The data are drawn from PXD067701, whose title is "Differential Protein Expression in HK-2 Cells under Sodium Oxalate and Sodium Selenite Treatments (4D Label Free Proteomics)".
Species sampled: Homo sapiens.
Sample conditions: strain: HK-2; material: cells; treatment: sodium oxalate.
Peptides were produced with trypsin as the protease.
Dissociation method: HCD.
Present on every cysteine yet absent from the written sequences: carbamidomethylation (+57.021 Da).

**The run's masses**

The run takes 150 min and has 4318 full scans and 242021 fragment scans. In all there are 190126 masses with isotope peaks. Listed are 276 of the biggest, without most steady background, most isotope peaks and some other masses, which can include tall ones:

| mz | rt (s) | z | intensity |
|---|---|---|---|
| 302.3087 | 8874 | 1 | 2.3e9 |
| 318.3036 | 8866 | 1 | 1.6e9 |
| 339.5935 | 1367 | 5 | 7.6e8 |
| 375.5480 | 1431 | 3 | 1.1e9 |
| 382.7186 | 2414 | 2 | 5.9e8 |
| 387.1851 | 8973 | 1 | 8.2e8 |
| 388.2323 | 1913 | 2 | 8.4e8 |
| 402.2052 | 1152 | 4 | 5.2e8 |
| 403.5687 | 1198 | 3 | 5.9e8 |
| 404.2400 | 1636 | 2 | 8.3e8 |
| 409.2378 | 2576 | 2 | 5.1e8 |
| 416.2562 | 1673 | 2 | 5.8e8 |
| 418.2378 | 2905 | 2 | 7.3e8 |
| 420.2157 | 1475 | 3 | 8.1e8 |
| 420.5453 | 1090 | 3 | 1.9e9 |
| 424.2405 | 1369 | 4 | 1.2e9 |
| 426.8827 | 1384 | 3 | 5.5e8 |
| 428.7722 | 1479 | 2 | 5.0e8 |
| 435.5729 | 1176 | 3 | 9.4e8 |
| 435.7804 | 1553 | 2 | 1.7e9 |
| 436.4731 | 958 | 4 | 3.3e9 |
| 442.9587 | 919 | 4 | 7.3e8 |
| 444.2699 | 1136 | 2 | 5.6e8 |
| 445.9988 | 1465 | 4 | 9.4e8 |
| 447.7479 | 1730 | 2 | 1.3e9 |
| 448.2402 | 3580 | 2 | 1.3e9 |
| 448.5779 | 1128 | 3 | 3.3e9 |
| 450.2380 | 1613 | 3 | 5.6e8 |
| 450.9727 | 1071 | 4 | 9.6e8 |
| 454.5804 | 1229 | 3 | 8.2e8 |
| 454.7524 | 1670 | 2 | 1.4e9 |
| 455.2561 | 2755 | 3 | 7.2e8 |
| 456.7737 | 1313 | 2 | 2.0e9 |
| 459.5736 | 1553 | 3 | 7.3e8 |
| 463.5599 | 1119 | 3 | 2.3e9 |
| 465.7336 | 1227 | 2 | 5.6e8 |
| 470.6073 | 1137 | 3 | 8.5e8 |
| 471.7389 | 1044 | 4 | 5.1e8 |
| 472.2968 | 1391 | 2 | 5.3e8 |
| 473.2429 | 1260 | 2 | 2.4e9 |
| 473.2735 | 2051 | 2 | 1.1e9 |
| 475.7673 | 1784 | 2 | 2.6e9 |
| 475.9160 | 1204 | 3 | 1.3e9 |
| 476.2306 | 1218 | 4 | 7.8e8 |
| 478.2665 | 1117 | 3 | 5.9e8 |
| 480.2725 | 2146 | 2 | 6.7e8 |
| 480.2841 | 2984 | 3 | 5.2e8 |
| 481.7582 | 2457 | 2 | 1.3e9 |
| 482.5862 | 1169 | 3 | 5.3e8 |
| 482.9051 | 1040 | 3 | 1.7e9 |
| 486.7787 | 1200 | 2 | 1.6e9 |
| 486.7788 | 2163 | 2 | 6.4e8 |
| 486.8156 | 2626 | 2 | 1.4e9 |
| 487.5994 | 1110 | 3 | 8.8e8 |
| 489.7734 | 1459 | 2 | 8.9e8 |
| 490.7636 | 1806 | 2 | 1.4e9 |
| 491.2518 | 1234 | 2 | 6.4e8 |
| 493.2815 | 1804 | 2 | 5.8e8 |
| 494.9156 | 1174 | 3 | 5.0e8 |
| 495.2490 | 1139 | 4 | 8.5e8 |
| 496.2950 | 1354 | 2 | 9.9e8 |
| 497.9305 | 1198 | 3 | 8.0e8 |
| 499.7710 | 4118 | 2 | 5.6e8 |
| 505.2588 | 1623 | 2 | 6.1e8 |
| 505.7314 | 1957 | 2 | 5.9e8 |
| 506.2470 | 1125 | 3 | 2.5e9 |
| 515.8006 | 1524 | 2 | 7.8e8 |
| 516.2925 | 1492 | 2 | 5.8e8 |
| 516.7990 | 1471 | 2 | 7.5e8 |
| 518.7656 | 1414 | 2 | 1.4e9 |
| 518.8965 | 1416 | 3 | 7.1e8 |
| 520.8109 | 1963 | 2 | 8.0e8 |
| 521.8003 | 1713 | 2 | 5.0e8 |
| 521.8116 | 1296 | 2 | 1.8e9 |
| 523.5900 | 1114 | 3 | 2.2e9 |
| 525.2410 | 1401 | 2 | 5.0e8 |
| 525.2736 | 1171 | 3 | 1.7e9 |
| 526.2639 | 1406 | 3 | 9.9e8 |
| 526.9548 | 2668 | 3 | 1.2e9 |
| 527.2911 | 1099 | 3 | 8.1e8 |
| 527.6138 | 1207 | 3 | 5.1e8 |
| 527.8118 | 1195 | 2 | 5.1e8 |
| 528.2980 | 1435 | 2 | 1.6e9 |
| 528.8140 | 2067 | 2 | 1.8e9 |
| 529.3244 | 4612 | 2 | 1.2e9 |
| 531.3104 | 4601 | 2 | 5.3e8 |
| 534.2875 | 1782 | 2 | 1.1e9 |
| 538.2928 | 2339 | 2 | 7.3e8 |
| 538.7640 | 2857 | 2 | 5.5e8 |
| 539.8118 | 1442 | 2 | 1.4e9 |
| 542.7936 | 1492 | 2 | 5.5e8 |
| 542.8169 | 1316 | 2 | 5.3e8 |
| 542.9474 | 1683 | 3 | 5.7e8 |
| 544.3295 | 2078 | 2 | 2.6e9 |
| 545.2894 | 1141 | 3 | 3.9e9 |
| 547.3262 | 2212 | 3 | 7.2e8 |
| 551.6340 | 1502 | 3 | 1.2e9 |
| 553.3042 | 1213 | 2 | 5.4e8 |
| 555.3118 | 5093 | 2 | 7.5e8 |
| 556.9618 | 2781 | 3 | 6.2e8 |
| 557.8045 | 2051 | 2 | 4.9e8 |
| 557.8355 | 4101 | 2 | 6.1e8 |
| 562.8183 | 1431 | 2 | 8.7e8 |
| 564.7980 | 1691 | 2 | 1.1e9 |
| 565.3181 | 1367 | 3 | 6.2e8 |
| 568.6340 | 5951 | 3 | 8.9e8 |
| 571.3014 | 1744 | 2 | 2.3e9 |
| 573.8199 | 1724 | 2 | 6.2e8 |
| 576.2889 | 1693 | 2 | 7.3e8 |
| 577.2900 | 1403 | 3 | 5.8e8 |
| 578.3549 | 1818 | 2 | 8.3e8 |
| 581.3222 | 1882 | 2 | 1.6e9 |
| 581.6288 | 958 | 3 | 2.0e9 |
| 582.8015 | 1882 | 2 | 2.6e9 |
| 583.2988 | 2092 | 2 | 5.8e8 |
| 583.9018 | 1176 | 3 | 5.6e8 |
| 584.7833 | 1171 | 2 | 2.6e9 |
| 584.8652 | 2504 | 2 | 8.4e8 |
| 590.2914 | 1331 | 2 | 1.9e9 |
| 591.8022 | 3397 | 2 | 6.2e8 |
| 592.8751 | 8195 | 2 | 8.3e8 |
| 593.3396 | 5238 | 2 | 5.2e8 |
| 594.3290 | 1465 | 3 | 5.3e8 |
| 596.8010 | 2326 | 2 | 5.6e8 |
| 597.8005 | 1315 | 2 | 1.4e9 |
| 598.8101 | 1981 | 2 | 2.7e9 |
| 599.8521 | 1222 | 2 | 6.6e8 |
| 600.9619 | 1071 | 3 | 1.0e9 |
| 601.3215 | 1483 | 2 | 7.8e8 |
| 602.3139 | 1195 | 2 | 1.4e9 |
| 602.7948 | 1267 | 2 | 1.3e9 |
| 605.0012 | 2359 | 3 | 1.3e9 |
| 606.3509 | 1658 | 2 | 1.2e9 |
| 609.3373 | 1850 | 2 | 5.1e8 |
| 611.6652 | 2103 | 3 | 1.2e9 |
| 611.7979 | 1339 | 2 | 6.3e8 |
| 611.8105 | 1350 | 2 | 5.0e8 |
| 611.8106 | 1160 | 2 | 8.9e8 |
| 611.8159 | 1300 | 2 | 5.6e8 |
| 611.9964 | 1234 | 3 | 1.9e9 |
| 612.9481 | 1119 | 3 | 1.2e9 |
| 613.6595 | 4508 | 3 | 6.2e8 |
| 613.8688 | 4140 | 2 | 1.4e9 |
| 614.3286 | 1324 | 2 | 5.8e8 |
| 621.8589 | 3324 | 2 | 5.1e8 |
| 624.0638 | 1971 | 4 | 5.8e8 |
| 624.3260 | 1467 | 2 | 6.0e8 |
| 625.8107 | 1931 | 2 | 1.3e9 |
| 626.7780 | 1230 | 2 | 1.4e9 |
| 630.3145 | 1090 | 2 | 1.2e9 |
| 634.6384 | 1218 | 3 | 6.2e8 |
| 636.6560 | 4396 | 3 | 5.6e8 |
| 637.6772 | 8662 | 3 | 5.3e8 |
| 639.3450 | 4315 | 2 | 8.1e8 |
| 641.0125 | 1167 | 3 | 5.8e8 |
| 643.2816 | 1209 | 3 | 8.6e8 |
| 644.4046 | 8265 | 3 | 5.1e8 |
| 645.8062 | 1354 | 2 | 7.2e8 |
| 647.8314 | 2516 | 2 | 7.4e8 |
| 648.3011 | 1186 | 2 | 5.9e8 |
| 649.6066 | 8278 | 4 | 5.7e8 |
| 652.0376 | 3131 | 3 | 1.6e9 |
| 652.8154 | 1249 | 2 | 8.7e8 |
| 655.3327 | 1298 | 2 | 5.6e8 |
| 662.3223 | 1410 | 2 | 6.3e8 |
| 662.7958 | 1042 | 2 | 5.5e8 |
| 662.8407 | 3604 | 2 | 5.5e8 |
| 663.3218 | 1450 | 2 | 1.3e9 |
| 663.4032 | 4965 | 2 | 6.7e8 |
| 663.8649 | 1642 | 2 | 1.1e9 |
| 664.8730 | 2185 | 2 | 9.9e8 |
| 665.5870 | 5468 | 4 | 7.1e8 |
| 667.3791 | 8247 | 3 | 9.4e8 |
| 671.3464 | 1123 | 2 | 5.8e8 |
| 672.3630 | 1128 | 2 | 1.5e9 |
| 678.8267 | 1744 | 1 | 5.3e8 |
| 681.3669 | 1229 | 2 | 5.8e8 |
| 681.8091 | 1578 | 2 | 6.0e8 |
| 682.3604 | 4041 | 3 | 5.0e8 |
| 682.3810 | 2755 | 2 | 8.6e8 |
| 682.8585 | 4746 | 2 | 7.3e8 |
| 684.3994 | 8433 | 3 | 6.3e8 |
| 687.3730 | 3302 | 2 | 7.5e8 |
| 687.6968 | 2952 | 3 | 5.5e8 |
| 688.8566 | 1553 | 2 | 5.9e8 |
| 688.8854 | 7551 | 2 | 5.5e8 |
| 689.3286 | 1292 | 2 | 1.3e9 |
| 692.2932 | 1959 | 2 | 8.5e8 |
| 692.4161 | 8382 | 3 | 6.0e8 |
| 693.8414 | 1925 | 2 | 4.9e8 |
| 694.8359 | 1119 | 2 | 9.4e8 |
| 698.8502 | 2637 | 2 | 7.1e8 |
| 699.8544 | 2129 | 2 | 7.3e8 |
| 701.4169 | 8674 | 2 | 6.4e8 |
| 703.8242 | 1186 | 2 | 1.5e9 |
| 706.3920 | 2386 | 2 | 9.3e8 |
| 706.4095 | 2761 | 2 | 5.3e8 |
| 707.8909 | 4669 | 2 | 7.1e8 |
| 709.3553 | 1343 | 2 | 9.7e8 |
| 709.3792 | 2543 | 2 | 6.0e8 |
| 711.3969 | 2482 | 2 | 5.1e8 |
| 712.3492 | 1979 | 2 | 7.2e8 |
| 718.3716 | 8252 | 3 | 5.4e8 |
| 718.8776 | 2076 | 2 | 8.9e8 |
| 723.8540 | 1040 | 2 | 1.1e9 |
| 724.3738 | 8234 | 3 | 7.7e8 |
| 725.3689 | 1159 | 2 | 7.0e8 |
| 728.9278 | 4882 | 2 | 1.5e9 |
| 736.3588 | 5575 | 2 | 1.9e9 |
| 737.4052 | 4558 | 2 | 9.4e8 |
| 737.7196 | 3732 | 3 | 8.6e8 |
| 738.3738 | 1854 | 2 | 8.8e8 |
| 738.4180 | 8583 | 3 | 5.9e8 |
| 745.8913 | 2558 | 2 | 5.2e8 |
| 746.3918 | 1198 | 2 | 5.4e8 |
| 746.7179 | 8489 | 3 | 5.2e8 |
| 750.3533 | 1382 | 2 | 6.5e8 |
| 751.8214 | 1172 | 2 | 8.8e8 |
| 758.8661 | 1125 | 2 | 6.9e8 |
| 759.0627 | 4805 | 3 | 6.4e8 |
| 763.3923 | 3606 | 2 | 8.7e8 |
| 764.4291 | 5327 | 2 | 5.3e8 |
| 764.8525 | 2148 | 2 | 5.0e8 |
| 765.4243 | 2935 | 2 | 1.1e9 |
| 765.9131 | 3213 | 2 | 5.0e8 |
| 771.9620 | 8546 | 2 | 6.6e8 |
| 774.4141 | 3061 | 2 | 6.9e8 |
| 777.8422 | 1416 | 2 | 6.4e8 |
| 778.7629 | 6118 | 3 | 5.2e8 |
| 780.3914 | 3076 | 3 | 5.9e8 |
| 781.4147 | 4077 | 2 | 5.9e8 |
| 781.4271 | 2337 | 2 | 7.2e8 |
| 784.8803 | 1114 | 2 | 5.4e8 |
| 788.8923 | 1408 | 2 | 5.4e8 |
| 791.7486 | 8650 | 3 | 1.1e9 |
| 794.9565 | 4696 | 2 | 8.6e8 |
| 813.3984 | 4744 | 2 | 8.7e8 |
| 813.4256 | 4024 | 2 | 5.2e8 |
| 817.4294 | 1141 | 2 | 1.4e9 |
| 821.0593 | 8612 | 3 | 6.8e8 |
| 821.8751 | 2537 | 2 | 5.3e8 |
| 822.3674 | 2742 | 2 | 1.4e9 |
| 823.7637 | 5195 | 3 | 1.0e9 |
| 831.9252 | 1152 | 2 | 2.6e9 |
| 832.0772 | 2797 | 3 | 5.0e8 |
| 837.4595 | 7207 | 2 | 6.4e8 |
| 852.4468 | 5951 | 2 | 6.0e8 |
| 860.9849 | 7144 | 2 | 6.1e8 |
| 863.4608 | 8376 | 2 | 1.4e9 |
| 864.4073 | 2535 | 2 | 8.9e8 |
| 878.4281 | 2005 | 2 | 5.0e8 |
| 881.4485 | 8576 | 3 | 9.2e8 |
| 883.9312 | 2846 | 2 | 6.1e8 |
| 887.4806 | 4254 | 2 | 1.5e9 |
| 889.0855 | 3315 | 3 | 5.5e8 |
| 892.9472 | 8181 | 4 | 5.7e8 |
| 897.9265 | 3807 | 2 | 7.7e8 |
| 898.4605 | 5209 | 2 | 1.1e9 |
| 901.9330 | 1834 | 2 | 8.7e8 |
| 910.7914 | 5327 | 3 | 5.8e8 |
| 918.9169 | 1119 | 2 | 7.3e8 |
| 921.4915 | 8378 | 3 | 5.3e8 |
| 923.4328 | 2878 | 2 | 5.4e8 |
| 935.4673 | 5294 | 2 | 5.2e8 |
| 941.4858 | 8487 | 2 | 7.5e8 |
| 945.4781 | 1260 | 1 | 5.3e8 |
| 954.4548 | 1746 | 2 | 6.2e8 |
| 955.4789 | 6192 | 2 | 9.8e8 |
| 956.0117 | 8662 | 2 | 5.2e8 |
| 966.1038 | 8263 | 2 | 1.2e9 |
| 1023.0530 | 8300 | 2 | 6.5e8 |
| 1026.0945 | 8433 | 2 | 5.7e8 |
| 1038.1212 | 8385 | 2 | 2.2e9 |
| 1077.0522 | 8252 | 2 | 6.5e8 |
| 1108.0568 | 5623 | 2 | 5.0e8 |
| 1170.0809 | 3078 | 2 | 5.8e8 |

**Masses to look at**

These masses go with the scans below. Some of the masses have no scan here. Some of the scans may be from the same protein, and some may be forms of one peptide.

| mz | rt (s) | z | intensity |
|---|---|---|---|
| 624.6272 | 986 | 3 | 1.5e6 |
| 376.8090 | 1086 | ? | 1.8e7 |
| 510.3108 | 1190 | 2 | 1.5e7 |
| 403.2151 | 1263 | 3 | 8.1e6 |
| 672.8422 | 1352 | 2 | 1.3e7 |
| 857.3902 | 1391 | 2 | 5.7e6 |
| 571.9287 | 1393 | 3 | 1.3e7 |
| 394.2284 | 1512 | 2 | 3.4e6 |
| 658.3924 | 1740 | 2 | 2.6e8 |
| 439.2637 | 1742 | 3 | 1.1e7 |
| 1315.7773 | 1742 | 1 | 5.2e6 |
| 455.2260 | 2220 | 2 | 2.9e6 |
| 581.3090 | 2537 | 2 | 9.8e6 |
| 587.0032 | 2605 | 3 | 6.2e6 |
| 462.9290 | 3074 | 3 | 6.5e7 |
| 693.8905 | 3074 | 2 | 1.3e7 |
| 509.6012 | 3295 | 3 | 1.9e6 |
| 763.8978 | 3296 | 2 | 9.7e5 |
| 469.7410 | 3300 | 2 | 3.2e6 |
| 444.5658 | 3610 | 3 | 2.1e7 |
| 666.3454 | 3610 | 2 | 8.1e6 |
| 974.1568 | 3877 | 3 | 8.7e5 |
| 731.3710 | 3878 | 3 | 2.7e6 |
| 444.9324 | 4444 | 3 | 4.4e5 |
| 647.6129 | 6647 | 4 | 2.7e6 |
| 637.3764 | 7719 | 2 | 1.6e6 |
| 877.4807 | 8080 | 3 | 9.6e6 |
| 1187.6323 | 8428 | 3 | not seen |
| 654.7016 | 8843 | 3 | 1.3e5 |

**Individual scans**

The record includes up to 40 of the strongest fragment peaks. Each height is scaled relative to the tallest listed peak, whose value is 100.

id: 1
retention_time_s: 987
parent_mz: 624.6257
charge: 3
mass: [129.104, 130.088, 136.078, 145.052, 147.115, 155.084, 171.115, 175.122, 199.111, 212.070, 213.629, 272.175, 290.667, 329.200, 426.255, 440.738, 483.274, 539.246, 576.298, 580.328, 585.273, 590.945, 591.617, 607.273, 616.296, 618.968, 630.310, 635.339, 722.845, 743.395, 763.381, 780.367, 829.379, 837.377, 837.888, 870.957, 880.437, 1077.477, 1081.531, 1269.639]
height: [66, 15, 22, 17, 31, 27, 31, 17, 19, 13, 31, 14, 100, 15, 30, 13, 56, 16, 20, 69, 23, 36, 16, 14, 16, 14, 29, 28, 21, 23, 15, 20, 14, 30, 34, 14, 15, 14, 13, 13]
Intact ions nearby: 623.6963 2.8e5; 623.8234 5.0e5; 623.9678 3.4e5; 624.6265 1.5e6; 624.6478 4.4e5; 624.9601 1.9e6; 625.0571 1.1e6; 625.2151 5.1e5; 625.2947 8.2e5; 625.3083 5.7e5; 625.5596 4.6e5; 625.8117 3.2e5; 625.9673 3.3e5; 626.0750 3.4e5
Candidate: TPNDGSYEQHISHMQK
Confidence: fairly high
From: C2 domain-containing protein 5 (C2CD5, Q86YS7)
Interpreted peaks:
129.104 y1-18
130.088 y1-17
136.078 Y immonium
147.115 y1
171.115 a2
199.111 b2
440.738 y7^2+
630.310 y5
722.845 y12^2+
743.395 y6
780.367 y13^2+
837.377 y14^2+

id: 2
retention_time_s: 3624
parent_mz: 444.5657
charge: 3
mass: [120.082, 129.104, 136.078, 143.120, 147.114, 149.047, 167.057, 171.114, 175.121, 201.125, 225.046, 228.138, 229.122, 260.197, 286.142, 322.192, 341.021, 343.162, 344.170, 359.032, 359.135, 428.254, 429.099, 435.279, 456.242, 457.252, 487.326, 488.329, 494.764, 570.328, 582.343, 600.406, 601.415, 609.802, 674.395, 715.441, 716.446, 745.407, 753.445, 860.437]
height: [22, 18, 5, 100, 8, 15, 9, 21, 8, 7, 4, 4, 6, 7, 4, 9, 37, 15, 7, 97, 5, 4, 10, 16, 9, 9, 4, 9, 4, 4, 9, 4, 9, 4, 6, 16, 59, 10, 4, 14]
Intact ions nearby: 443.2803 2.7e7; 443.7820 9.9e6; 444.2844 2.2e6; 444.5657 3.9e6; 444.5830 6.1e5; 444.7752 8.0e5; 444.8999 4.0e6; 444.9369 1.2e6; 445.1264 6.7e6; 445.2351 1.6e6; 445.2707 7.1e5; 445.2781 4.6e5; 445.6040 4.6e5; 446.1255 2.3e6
Candidate: LDDKDYFLFR
Confidence: high
From: 10 kDa heat shock protein, mitochondrial (HSPE1, P61604)
Interpreted peaks:
120.082 F immonium
136.078 Y immonium
175.121 y1
201.125 a2
229.122 b2
322.192 y2
435.279 y3
494.764 y7^2+
582.343 y4
609.802 y9^2+
745.407 y5
860.437 y6

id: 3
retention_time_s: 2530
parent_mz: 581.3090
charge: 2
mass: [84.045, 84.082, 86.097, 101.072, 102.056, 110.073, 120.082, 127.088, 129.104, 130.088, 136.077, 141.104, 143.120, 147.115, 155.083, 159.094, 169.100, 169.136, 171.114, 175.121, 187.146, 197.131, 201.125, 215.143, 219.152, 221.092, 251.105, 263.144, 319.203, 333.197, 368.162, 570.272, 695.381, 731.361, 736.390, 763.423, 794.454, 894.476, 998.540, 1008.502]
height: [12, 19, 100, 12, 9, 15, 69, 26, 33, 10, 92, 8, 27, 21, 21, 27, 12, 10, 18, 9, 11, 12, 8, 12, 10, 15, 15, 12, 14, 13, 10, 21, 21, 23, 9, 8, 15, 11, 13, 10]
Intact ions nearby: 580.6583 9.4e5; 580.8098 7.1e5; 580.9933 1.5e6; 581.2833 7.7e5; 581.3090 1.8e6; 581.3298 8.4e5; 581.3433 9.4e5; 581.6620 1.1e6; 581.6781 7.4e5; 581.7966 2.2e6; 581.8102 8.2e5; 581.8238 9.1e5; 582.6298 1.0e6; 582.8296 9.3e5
Candidate: YGFVNYVTAK
Confidence: high
From: ELAV-like protein 1 (ELAVL1, Q15717)
Interpreted peaks:
84.082 K-17 immonium
120.082 F immonium
129.104 y1-18
130.088 y1-17
136.077 Y immonium
147.115 y1
201.125 y2-17
221.092 b2
319.203 y3
368.162 b3
695.381 y6
794.454 y7
998.540 y9

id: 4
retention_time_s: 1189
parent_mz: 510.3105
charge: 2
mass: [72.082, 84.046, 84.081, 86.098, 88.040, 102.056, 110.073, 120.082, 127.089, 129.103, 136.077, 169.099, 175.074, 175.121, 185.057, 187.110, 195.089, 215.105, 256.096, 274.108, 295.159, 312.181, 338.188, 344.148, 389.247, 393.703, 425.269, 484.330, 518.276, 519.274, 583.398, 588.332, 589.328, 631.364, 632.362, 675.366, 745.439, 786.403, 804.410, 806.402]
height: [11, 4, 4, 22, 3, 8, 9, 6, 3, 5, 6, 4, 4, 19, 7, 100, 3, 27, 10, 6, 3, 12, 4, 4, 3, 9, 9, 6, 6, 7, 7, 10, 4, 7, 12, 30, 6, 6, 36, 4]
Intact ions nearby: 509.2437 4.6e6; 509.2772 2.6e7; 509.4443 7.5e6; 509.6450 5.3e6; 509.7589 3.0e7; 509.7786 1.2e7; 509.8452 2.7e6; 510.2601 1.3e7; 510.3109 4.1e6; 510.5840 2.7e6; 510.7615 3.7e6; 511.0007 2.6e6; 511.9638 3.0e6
Candidate: IEGHVVIPR
Confidence: low
Other candidates: TLIRPTYR - very low
More than one peptide fits the precursor and some of the fragments.
From: CD44 antigen (CD44, P16070), if the peptide is right
Interpreted peaks for the first candidate:
72.082 V immonium
84.046 E-18 immonium
86.098 L/I immonium
102.056 E immonium
110.073 H immonium
175.121 y1
389.247 y7^2+
484.330 y4
518.276 b5-18
583.398 y5

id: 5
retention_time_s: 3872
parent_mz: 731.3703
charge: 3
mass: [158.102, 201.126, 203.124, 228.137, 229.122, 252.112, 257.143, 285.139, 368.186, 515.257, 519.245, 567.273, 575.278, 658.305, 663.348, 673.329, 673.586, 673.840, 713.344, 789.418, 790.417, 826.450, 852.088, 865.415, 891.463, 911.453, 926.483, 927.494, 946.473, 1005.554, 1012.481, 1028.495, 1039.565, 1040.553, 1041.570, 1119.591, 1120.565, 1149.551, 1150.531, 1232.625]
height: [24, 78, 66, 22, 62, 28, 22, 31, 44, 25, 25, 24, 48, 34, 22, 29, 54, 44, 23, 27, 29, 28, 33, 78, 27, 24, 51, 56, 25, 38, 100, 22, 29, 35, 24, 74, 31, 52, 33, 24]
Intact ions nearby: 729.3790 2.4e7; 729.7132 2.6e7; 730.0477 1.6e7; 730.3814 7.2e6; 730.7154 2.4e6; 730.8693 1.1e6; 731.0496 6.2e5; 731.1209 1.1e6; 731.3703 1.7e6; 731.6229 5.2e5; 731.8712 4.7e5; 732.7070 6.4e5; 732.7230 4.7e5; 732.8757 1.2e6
Candidate: HYADKIESVHFSDQFSGPK
Confidence: low
From: PAT complex subunit CCDC47 (CCDC47, Q96A33), if the peptide is right
Interpreted peaks:
575.278 y10^2+
663.348 y6
865.415 y8
946.473 y17^2+
1012.481 y9
1149.551 y10

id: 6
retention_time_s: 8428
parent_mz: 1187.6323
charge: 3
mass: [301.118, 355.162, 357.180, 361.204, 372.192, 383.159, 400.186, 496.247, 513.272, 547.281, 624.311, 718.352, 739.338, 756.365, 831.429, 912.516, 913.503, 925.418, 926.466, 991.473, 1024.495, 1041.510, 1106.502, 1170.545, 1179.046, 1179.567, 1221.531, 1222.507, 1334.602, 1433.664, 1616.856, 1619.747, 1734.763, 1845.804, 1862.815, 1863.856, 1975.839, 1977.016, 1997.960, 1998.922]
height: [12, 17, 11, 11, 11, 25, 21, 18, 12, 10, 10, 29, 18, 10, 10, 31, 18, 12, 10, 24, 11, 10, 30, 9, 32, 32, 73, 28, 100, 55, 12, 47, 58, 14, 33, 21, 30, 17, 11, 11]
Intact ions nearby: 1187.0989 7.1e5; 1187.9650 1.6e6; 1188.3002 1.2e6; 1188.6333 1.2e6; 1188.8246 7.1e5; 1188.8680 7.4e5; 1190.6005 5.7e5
Candidate: AAETTVVEVEEIVDIGAFAPEDIHIPQIYVHR
Confidence: low
From: Succinyl-CoA:3-ketoacid coenzyme A transferase 1, mitochondrial (OXCT1, P55809), if the peptide is right
Interpreted peaks:
355.162 b4-18
912.516 y7
1616.856 y13

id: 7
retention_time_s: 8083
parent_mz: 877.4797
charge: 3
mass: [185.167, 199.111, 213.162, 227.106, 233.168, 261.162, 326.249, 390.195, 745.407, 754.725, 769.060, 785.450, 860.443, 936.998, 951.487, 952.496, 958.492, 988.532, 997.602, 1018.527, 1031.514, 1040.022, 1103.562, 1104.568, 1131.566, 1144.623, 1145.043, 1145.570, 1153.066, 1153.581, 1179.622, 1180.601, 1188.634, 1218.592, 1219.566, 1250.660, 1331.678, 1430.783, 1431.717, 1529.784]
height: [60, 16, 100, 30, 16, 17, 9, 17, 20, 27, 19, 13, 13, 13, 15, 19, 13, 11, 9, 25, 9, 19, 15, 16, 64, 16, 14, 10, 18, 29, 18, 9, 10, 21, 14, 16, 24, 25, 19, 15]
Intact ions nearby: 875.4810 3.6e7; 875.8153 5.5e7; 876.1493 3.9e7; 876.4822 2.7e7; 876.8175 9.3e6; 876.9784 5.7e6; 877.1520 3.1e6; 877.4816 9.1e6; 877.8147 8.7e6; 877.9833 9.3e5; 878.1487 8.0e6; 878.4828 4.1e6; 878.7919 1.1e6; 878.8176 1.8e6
Candidate: VLLPEYGGTK[Carbamyl]VVLDDKDYFLFR
Confidence: low
From: 10 kDa heat shock protein, mitochondrial (HSPE1, P61604), if the peptide is right
Interpreted peaks:
185.167 a2
199.111 internal-PE-28
213.162 b2
227.106 internal-PE
233.168 internal-FL-28
261.162 internal-FL
326.249 b3
745.407 y5
769.060 y19^3+
860.443 y6
958.492 y16^2+
988.532 y7
1031.514 y17-17^2+
1040.022 y17^2+
1103.562 y8
1104.568 y18^2+
1153.066 y19^2+
1218.592 y9
1331.678 y10
1529.784 y12

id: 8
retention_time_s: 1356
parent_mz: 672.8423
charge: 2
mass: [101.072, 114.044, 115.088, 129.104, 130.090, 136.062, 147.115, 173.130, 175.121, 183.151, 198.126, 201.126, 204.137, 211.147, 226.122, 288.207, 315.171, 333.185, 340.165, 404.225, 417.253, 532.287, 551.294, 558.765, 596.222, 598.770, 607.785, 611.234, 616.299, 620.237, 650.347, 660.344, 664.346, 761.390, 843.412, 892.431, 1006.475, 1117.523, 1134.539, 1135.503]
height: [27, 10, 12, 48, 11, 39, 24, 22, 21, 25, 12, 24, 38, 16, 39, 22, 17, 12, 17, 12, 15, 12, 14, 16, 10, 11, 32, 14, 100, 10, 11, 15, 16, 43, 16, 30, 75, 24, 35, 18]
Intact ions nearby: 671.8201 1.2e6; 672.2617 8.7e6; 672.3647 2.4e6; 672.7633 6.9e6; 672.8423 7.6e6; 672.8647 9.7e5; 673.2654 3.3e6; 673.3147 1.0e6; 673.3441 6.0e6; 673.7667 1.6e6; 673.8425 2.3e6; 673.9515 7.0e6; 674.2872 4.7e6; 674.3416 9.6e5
Candidate: LPQNMTQDELR
Confidence: high
From: ELAV-like protein 1 (ELAVL1, Q15717)
Interpreted peaks:
101.072 Q immonium
175.121 y1
183.151 a2
198.126 internal-PQ-28
211.147 b2
226.122 internal-PQ
288.207 y2
340.165 internal-PQN
417.253 y3
558.765 y9-18^2+
607.785 y10-17^2+
616.299 y10^2+
660.344 y5
761.390 y6
892.431 y7
1006.475 y8
1134.539 y9

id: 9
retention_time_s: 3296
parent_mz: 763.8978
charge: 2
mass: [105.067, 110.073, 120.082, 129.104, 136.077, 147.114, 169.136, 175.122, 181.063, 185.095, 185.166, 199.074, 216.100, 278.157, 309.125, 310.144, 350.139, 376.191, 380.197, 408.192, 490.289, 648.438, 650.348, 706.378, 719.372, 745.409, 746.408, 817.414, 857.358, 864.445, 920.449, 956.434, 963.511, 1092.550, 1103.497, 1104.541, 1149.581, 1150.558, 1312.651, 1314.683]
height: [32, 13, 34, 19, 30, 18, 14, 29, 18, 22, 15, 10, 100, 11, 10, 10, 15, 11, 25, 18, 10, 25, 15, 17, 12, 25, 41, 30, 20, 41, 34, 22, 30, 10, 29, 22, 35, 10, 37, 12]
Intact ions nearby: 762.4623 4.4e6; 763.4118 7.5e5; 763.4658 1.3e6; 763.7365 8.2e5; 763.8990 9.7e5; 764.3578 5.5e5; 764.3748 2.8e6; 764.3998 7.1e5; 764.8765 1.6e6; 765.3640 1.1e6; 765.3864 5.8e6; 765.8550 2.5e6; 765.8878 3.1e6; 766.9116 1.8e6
Candidate: DPPLSSIPCLHYK
Confidence: medium
From: Microprocessor complex subunit DGCR8 (DGCR8, Q8WYQ5), if the peptide is right
Interpreted peaks:
110.073 H immonium
129.104 y1-18
136.077 Y immonium
147.114 y1
185.095 a2
310.144 b3
706.378 y12^2+
817.414 y6
1104.541 y9
1314.683 y11

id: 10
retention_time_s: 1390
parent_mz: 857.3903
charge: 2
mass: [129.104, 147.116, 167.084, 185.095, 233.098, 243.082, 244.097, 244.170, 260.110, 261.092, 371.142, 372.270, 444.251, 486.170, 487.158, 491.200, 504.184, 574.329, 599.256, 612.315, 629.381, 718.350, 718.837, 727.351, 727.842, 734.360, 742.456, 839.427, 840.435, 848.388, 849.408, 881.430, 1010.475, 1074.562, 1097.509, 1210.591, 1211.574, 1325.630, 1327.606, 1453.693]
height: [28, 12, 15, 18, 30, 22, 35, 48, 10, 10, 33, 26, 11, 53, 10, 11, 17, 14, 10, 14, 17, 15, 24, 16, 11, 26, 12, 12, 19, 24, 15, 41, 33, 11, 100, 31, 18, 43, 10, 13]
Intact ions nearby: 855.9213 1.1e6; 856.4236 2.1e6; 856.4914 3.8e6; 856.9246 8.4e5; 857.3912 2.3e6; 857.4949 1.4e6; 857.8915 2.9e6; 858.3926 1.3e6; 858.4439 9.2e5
Candidate: EMQDLSEFCSDKPK
Confidence: high
From: PAT complex subunit CCDC47 (CCDC47, Q96A33)
Interpreted peaks:
129.104 y1-18
147.116 y1
233.098 a2
243.082 b2-18
244.097 internal-QD
244.170 y2
260.110 internal-MQ
261.092 b2
371.142 b3-18
372.270 y3
486.170 b4-18
487.158 b4-17
491.200 internal-CSDK
504.184 b4
574.329 y5
599.256 b5-18
718.350 y12-18^2+
718.837 y12-17^2+
727.351 y12^2+
734.360 y6
848.388 parent-18^2+
881.430 y7
1010.475 y8
1097.509 y9
1210.591 y10
1325.630 y11
1453.693 y12

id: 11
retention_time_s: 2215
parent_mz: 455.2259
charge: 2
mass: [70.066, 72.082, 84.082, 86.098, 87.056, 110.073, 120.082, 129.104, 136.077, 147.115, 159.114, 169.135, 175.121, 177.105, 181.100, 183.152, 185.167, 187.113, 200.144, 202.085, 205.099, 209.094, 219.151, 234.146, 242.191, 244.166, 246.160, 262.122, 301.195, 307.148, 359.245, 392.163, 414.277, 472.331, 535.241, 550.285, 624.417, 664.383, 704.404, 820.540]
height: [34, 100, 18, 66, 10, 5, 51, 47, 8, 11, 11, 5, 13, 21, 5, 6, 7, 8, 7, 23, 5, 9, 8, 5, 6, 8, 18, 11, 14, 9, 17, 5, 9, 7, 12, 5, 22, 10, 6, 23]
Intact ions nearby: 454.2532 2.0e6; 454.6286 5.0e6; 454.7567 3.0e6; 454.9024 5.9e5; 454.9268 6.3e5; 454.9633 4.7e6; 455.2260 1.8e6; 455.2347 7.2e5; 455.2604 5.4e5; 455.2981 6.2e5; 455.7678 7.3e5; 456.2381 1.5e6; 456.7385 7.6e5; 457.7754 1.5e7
Candidate: FNLPMCK
Confidence: low
From: Succinyl-CoA:3-ketoacid coenzyme A transferase 1, mitochondrial (OXCT1, P55809), if the peptide is right
Interpreted peaks:
70.066 P immonium
84.082 K-17 immonium
86.098 L/I immonium
87.056 N immonium
120.082 F immonium
147.115 y1
262.122 b2
307.148 y2
535.241 y4

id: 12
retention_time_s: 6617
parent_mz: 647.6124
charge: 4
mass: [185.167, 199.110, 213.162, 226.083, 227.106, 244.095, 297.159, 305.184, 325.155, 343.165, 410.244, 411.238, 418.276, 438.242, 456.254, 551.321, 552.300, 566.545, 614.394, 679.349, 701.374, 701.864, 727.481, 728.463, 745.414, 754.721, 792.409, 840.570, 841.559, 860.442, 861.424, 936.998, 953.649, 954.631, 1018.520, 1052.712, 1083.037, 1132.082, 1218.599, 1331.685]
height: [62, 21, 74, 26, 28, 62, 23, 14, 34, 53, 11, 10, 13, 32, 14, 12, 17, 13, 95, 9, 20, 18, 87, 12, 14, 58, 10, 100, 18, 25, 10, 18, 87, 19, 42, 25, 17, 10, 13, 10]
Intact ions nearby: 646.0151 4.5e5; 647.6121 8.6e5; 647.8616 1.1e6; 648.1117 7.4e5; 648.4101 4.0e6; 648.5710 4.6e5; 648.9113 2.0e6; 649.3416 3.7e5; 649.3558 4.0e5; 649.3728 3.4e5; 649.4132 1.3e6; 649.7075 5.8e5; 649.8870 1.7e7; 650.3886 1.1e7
Candidate: VLLPEYGGTKVVLDDKDYFLFR
Confidence: fairly high
From: 10 kDa heat shock protein, mitochondrial (HSPE1, P61604)
Interpreted peaks:
185.167 a2
213.162 b2
679.349 y17^3+
745.414 y5
754.721 y19^3+
792.409 y20^3+
860.442 y6
936.998 y16^2+
1018.520 y17^2+
1083.037 y18^2+
1218.599 y9
1331.685 y10

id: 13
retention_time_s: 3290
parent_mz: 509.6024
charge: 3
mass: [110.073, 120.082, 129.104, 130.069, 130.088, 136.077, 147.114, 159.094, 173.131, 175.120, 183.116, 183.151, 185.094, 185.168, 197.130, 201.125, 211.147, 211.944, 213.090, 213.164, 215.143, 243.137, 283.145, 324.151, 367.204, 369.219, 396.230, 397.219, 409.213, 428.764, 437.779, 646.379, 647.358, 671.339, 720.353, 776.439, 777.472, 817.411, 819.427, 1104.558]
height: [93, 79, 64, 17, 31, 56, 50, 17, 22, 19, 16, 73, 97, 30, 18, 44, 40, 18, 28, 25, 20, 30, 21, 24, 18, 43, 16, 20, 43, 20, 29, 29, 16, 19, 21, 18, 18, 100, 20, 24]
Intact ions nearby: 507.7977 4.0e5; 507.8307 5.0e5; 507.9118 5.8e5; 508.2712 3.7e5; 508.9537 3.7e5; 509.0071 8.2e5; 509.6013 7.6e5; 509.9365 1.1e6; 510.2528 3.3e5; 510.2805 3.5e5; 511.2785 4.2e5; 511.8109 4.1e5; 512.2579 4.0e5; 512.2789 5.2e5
Candidate: DPPLSSIPCLHYK
Confidence: fairly high
From: Microprocessor complex subunit DGCR8 (DGCR8, Q8WYQ5)
Interpreted peaks:
110.073 H immonium
129.104 y1-18
130.088 y1-17
136.077 Y immonium
147.114 y1
185.094 a2
213.090 b2
409.213 y6^2+
720.353 y5
817.411 y6
1104.558 y9

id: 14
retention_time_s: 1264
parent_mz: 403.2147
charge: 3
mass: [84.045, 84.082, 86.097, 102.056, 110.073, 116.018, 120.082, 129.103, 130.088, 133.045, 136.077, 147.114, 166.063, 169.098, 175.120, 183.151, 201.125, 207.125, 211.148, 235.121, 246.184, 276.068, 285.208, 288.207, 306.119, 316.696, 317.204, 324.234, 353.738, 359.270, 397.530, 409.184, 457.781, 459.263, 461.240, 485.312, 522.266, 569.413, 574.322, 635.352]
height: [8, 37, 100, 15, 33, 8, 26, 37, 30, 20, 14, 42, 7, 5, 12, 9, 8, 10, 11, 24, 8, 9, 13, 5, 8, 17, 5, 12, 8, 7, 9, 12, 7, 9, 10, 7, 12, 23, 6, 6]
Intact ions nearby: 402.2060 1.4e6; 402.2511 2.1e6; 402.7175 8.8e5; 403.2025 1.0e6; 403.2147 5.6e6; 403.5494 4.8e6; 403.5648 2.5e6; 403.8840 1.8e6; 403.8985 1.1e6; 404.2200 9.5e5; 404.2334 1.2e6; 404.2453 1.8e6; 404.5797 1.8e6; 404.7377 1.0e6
Candidate: CDEPHPLLVK
Confidence: high
From: Replication factor C subunit 2 (RFC2, P35250)
Interpreted peaks:
84.045 E-18 immonium
84.082 K-17 immonium
86.097 L/I immonium
102.056 E immonium
110.073 H immonium
129.103 y1-18
130.088 y1-17
133.045 a1
147.114 y1
183.151 internal-PL-28
207.125 internal-PH-28
211.148 internal-PL
235.121 internal-PH
246.184 y2
276.068 b2
285.208 y5^2+
324.234 internal-PLL
353.738 y6^2+
359.270 y3
457.781 y8-18^2+
569.413 y5

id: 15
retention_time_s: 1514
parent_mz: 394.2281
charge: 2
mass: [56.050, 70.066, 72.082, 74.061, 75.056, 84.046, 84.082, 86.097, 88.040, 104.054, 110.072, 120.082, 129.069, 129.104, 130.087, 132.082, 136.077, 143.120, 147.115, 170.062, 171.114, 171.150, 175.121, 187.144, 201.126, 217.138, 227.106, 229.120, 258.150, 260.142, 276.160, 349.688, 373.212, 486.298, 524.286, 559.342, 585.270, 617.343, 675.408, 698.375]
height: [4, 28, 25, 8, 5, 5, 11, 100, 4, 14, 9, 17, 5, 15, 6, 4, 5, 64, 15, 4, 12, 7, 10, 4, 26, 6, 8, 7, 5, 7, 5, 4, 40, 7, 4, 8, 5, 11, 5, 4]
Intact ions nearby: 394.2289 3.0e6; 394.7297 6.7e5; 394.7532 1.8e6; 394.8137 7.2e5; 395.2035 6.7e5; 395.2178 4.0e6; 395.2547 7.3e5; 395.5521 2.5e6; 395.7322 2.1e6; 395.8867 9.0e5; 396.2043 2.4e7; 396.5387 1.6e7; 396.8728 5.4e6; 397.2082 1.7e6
Candidate: GIMLPEK
Confidence: high
From: 10 kDa heat shock protein, mitochondrial (HSPE1, P61604)
Interpreted peaks:
70.066 P immonium
84.046 E-18 immonium
84.082 K-17 immonium
86.097 L/I immonium
104.054 M immonium
129.104 y1-18
130.087 y1-17
143.120 a2
147.115 y1
171.114 b2
227.106 internal-PE
258.150 y2-18
276.160 y2
373.212 y3
486.298 y4
617.343 y5

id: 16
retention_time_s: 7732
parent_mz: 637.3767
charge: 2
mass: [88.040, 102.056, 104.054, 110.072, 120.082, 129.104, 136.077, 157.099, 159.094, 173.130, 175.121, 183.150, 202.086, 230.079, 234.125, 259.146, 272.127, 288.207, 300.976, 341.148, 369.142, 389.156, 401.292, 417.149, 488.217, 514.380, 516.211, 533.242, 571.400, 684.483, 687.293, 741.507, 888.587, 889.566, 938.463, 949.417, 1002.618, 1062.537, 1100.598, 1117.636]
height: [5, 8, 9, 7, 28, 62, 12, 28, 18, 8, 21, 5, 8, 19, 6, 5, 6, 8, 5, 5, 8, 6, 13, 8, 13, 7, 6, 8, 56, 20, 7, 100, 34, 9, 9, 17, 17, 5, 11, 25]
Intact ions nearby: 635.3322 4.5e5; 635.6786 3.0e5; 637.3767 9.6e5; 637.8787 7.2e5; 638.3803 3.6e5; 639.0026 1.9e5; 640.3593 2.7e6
Candidate: GVDNFGLGLLLR
Confidence: high
From: Succinyl-CoA:3-ketoacid coenzyme A transferase 1, mitochondrial (OXCT1, P55809)
Interpreted peaks:
88.040 D immonium
120.082 F immonium
129.104 a2
157.099 b2
175.121 y1
202.086 internal-DN-28
230.079 internal-DN
272.127 b3
288.207 y2
369.142 b4-17
401.292 y3
514.380 y4
516.211 b5-17
533.242 b5
571.400 y5
684.483 y6
741.507 y7
888.587 y8
1002.618 y9

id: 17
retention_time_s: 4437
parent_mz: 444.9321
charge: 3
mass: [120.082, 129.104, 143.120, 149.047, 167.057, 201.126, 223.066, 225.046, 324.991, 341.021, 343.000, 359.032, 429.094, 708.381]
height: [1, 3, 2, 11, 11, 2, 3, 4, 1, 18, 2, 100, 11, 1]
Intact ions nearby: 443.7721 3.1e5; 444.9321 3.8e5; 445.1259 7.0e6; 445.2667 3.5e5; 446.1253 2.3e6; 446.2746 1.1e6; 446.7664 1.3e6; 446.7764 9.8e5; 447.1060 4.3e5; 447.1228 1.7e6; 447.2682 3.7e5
Candidate: GLLEVLGPHLER
Confidence: low
From: Torsin-3A (TOR3A, Q9H497), if the peptide is right
Interpreted peaks:
143.120 a2
708.381 y6

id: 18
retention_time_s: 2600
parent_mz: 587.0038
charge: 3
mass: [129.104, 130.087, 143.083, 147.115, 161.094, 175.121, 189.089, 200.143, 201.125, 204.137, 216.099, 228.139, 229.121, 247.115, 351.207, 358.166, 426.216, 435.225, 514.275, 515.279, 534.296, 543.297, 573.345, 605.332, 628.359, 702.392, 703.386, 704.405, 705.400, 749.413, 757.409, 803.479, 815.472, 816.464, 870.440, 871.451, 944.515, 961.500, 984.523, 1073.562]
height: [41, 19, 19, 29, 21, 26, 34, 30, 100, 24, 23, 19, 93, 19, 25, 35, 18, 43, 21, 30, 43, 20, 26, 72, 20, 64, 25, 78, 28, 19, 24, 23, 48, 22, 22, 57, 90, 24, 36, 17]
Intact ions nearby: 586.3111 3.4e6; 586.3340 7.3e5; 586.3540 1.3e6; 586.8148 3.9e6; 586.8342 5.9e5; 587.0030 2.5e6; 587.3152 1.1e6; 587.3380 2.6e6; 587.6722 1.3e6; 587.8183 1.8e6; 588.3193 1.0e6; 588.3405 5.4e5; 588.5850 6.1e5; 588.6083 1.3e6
Candidate: SQGK[Carbamyl]VLQATVVAVGSGSK
Confidence: low
From: 10 kDa heat shock protein, mitochondrial (HSPE1, P61604), if the peptide is right
Interpreted peaks:
129.104 y1-18
130.087 y1-17
147.115 y1
216.099 b2
228.139 internal-AVG
426.216 b4-18
435.225 y5
534.296 y6
543.297 b5
605.332 y7
704.405 y8
803.479 y9

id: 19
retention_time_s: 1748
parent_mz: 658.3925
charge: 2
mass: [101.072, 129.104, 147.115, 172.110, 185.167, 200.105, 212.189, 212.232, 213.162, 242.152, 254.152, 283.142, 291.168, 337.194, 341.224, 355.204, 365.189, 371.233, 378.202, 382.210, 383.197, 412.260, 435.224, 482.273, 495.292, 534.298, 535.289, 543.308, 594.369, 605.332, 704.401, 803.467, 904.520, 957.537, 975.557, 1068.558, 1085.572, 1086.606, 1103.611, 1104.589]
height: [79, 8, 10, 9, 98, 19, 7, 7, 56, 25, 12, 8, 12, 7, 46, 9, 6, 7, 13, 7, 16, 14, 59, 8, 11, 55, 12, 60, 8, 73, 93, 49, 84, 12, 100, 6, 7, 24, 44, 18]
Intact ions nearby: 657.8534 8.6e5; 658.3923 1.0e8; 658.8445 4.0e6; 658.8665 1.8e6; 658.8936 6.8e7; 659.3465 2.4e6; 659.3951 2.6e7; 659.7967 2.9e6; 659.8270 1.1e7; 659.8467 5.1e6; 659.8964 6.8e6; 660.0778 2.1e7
Candidate: VLQATVVAVGSGSK
Confidence: high
From: 10 kDa heat shock protein, mitochondrial (HSPE1, P61604)
Interpreted peaks:
101.072 Q immonium
129.104 y1-18
147.115 y1
172.110 internal-QA-28
185.167 a2
200.105 internal-QA
213.162 b2
242.152 internal-LQ
291.168 y3
341.224 b3
371.233 internal-ATVV
378.202 y4
412.260 b4
435.224 y5
534.298 y6
543.308 y12-18^2+
594.369 b6-18
605.332 y7
704.401 y8
803.467 y9
904.520 y10
975.557 y11
1103.611 y12

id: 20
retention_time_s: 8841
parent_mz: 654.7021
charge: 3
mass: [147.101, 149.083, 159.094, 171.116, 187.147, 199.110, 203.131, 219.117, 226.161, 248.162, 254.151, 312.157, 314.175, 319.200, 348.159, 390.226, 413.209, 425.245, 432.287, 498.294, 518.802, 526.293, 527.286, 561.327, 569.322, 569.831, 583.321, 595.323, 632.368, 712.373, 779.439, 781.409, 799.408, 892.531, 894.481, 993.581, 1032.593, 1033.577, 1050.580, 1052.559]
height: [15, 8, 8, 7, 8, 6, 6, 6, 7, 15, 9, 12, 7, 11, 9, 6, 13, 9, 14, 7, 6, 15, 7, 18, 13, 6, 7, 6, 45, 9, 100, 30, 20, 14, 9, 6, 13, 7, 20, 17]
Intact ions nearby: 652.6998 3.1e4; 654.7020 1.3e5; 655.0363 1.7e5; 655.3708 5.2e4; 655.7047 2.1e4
Candidate: TPVDIWSIGTIFAELATK
Confidence: high
From: Cyclin-dependent kinase 1 (CDK1, P06493)
Interpreted peaks:
159.094 W immonium
171.116 a2
199.110 b2
219.117 internal-FA
248.162 y2
312.157 internal-PVD
314.175 internal-AEL
319.200 y3
348.159 internal-FAE
390.226 y7^2+
413.209 b4
425.245 internal-PVDI
432.287 y4
526.293 b5
561.327 y5
632.368 y6
712.373 b6
779.439 y7
781.409 b7-18
799.408 b7
892.531 y8
894.481 b8-18
993.581 y9
1032.593 y10-18
1033.577 y10-17
1050.580 y10
1052.559 b10-18

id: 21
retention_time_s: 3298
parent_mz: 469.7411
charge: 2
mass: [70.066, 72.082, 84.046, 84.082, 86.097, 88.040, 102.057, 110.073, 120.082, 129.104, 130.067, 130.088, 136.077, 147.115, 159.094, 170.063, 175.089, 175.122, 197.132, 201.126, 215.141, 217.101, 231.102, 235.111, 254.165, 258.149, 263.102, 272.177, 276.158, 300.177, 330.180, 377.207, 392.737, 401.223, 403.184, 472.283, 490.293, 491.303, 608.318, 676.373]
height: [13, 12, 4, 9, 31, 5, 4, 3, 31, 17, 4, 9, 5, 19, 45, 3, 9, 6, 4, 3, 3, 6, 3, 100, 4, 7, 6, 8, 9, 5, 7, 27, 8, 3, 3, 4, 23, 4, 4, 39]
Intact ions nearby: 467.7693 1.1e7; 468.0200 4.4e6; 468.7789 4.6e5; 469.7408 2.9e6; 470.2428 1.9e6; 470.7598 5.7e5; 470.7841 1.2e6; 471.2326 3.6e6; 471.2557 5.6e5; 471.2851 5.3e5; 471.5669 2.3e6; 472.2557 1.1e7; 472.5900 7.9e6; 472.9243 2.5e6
Candidate: DFWLTEK
Confidence: high
From: Large ribosomal subunit protein bL17m (MRPL17, Q9NRX2)
Interpreted peaks:
84.046 E-18 immonium
84.082 K-17 immonium
86.097 L/I immonium
88.040 a1
102.057 E immonium
120.082 F immonium
129.104 y1-18
130.088 y1-17
147.115 y1
159.094 W immonium
197.132 internal-LT-18
215.141 internal-LT
231.102 internal-TE
235.111 a2
258.149 y2-18
263.102 b2
272.177 internal-WL-28
276.158 y2
300.177 internal-WL
330.180 y5-17^2+
377.207 y3
401.223 internal-WLT
472.283 y4-18
490.293 y4
676.373 y5

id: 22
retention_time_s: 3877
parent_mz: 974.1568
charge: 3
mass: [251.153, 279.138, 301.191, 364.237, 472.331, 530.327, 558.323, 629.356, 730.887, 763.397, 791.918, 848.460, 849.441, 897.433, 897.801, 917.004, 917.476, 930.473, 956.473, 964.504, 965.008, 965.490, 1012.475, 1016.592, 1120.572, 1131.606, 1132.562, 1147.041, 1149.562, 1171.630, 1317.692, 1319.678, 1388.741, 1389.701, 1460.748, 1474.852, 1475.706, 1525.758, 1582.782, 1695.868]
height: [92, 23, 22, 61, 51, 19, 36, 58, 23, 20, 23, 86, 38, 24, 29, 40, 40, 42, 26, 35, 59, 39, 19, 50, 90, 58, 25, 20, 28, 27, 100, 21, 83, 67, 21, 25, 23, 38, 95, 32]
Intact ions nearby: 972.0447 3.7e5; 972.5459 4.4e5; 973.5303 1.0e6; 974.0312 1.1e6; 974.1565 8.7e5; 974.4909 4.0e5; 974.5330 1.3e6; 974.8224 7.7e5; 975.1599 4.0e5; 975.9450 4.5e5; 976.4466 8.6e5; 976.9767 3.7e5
Candidate: MVHFLTHYADKIESVHFSDQFSGPK
Confidence: low
From: PAT complex subunit CCDC47 (CCDC47, Q96A33), if the peptide is right
Interpreted peaks:
301.191 y3
897.433 y23^3+
1012.475 y9
1147.041 y20^2+

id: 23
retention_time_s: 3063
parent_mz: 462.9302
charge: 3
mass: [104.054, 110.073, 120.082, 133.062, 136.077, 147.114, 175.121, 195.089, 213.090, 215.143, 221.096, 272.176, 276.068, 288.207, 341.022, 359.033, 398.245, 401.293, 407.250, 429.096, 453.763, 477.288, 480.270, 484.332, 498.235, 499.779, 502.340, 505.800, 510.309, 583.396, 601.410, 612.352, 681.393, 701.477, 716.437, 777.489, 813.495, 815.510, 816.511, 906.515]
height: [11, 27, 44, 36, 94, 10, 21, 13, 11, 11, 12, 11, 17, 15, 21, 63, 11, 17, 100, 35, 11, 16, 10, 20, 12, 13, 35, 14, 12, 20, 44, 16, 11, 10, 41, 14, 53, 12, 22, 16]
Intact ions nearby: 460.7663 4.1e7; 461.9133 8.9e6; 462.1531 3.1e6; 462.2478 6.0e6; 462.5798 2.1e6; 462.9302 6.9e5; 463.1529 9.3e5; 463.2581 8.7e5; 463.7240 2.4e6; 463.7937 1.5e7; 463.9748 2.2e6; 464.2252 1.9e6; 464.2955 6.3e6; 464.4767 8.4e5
Candidate: YGFIEGHVVIPR
Confidence: high
From: CD44 antigen (CD44, P16070)
Interpreted peaks:
110.073 H immonium
120.082 F immonium
136.077 Y immonium
175.121 y1
221.096 b2
272.176 y2
453.763 y8^2+
484.332 y4
510.309 y9^2+
583.396 y5
612.352 y11^2+
777.489 y7
906.515 y8

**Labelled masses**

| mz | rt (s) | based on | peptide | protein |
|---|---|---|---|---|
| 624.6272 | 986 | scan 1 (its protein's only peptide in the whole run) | TPNDGSYEQHISHMQK | C2CD5 (rests on one peptide) |
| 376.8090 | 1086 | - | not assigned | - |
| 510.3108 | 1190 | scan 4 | IEGHVVIPR (uncertain) | CD44, if the peptide is right |
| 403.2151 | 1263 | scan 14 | CDEPHPLLVK | RFC2 |
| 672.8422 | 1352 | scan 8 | LPQNMTQDELR | ELAVL1 |
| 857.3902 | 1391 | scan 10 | EMQDLSEFCSDKPK | CCDC47 |
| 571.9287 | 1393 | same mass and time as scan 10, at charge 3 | EMQDLSEFCSDKPK | CCDC47 |
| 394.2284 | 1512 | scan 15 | GIMLPEK | HSPE1 |
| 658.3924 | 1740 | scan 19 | VLQATVVAVGSGSK | HSPE1 |
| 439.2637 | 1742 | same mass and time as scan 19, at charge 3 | VLQATVVAVGSGSK | HSPE1 |
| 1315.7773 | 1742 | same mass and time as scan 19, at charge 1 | VLQATVVAVGSGSK | HSPE1 |
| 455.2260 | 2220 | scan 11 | FNLPMCK (only a guess) | OXCT1, if the peptide is right |
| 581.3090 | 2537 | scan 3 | YGFVNYVTAK | ELAVL1 |
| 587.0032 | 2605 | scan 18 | SQGK[Carbamyl]VLQATVVAVGSGSK (only a guess) | HSPE1, if the peptide is right |
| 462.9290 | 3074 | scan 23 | YGFIEGHVVIPR | CD44 |
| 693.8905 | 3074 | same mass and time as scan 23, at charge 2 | YGFIEGHVVIPR | CD44 |
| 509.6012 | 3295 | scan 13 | DPPLSSIPCLHYK | DGCR8 |
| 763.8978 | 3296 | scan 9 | DPPLSSIPCLHYK (uncertain) | DGCR8, if the peptide is right |
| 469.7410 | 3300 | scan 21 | DFWLTEK | MRPL17 |
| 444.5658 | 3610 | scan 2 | LDDKDYFLFR | HSPE1 |
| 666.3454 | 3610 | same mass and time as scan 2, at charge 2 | LDDKDYFLFR | HSPE1 |
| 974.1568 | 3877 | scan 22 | MVHFLTHYADKIESVHFSDQFSGPK (uncertain) | CCDC47, if the peptide is right |
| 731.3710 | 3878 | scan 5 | HYADKIESVHFSDQFSGPK (uncertain) | CCDC47, if the peptide is right |
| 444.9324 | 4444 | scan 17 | GLLEVLGPHLER (uncertain) | TOR3A, if the peptide is right |
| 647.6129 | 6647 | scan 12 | VLLPEYGGTKVVLDDKDYFLFR | HSPE1 |
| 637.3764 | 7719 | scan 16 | GVDNFGLGLLLR | OXCT1 |
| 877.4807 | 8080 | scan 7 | VLLPEYGGTK[Carbamyl]VVLDDKDYFLFR (uncertain) | HSPE1, if the peptide is right |
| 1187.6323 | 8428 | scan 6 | AAETTVVEVEEIVDIGAFAPEDIHIPQIYVHR (uncertain) | OXCT1, if the peptide is right |
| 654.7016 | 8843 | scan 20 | TPVDIWSIGTIFAELATK | CDK1 |

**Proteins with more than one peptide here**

- Scans 2, 12, 15 and 19: 4 peptides of 10 kDa heat shock protein, mitochondrial (HSPE1, P61604). These scans cover residues 30-36, 41-54 and 71-92 of its 102 residues. Scans 7 and 18 may belong here too.
- Scans 3 and 8: 2 peptides of ELAV-like protein 1 (ELAVL1, Q15717). These scans cover residues 27-37 and 63-72 of its 326 residues.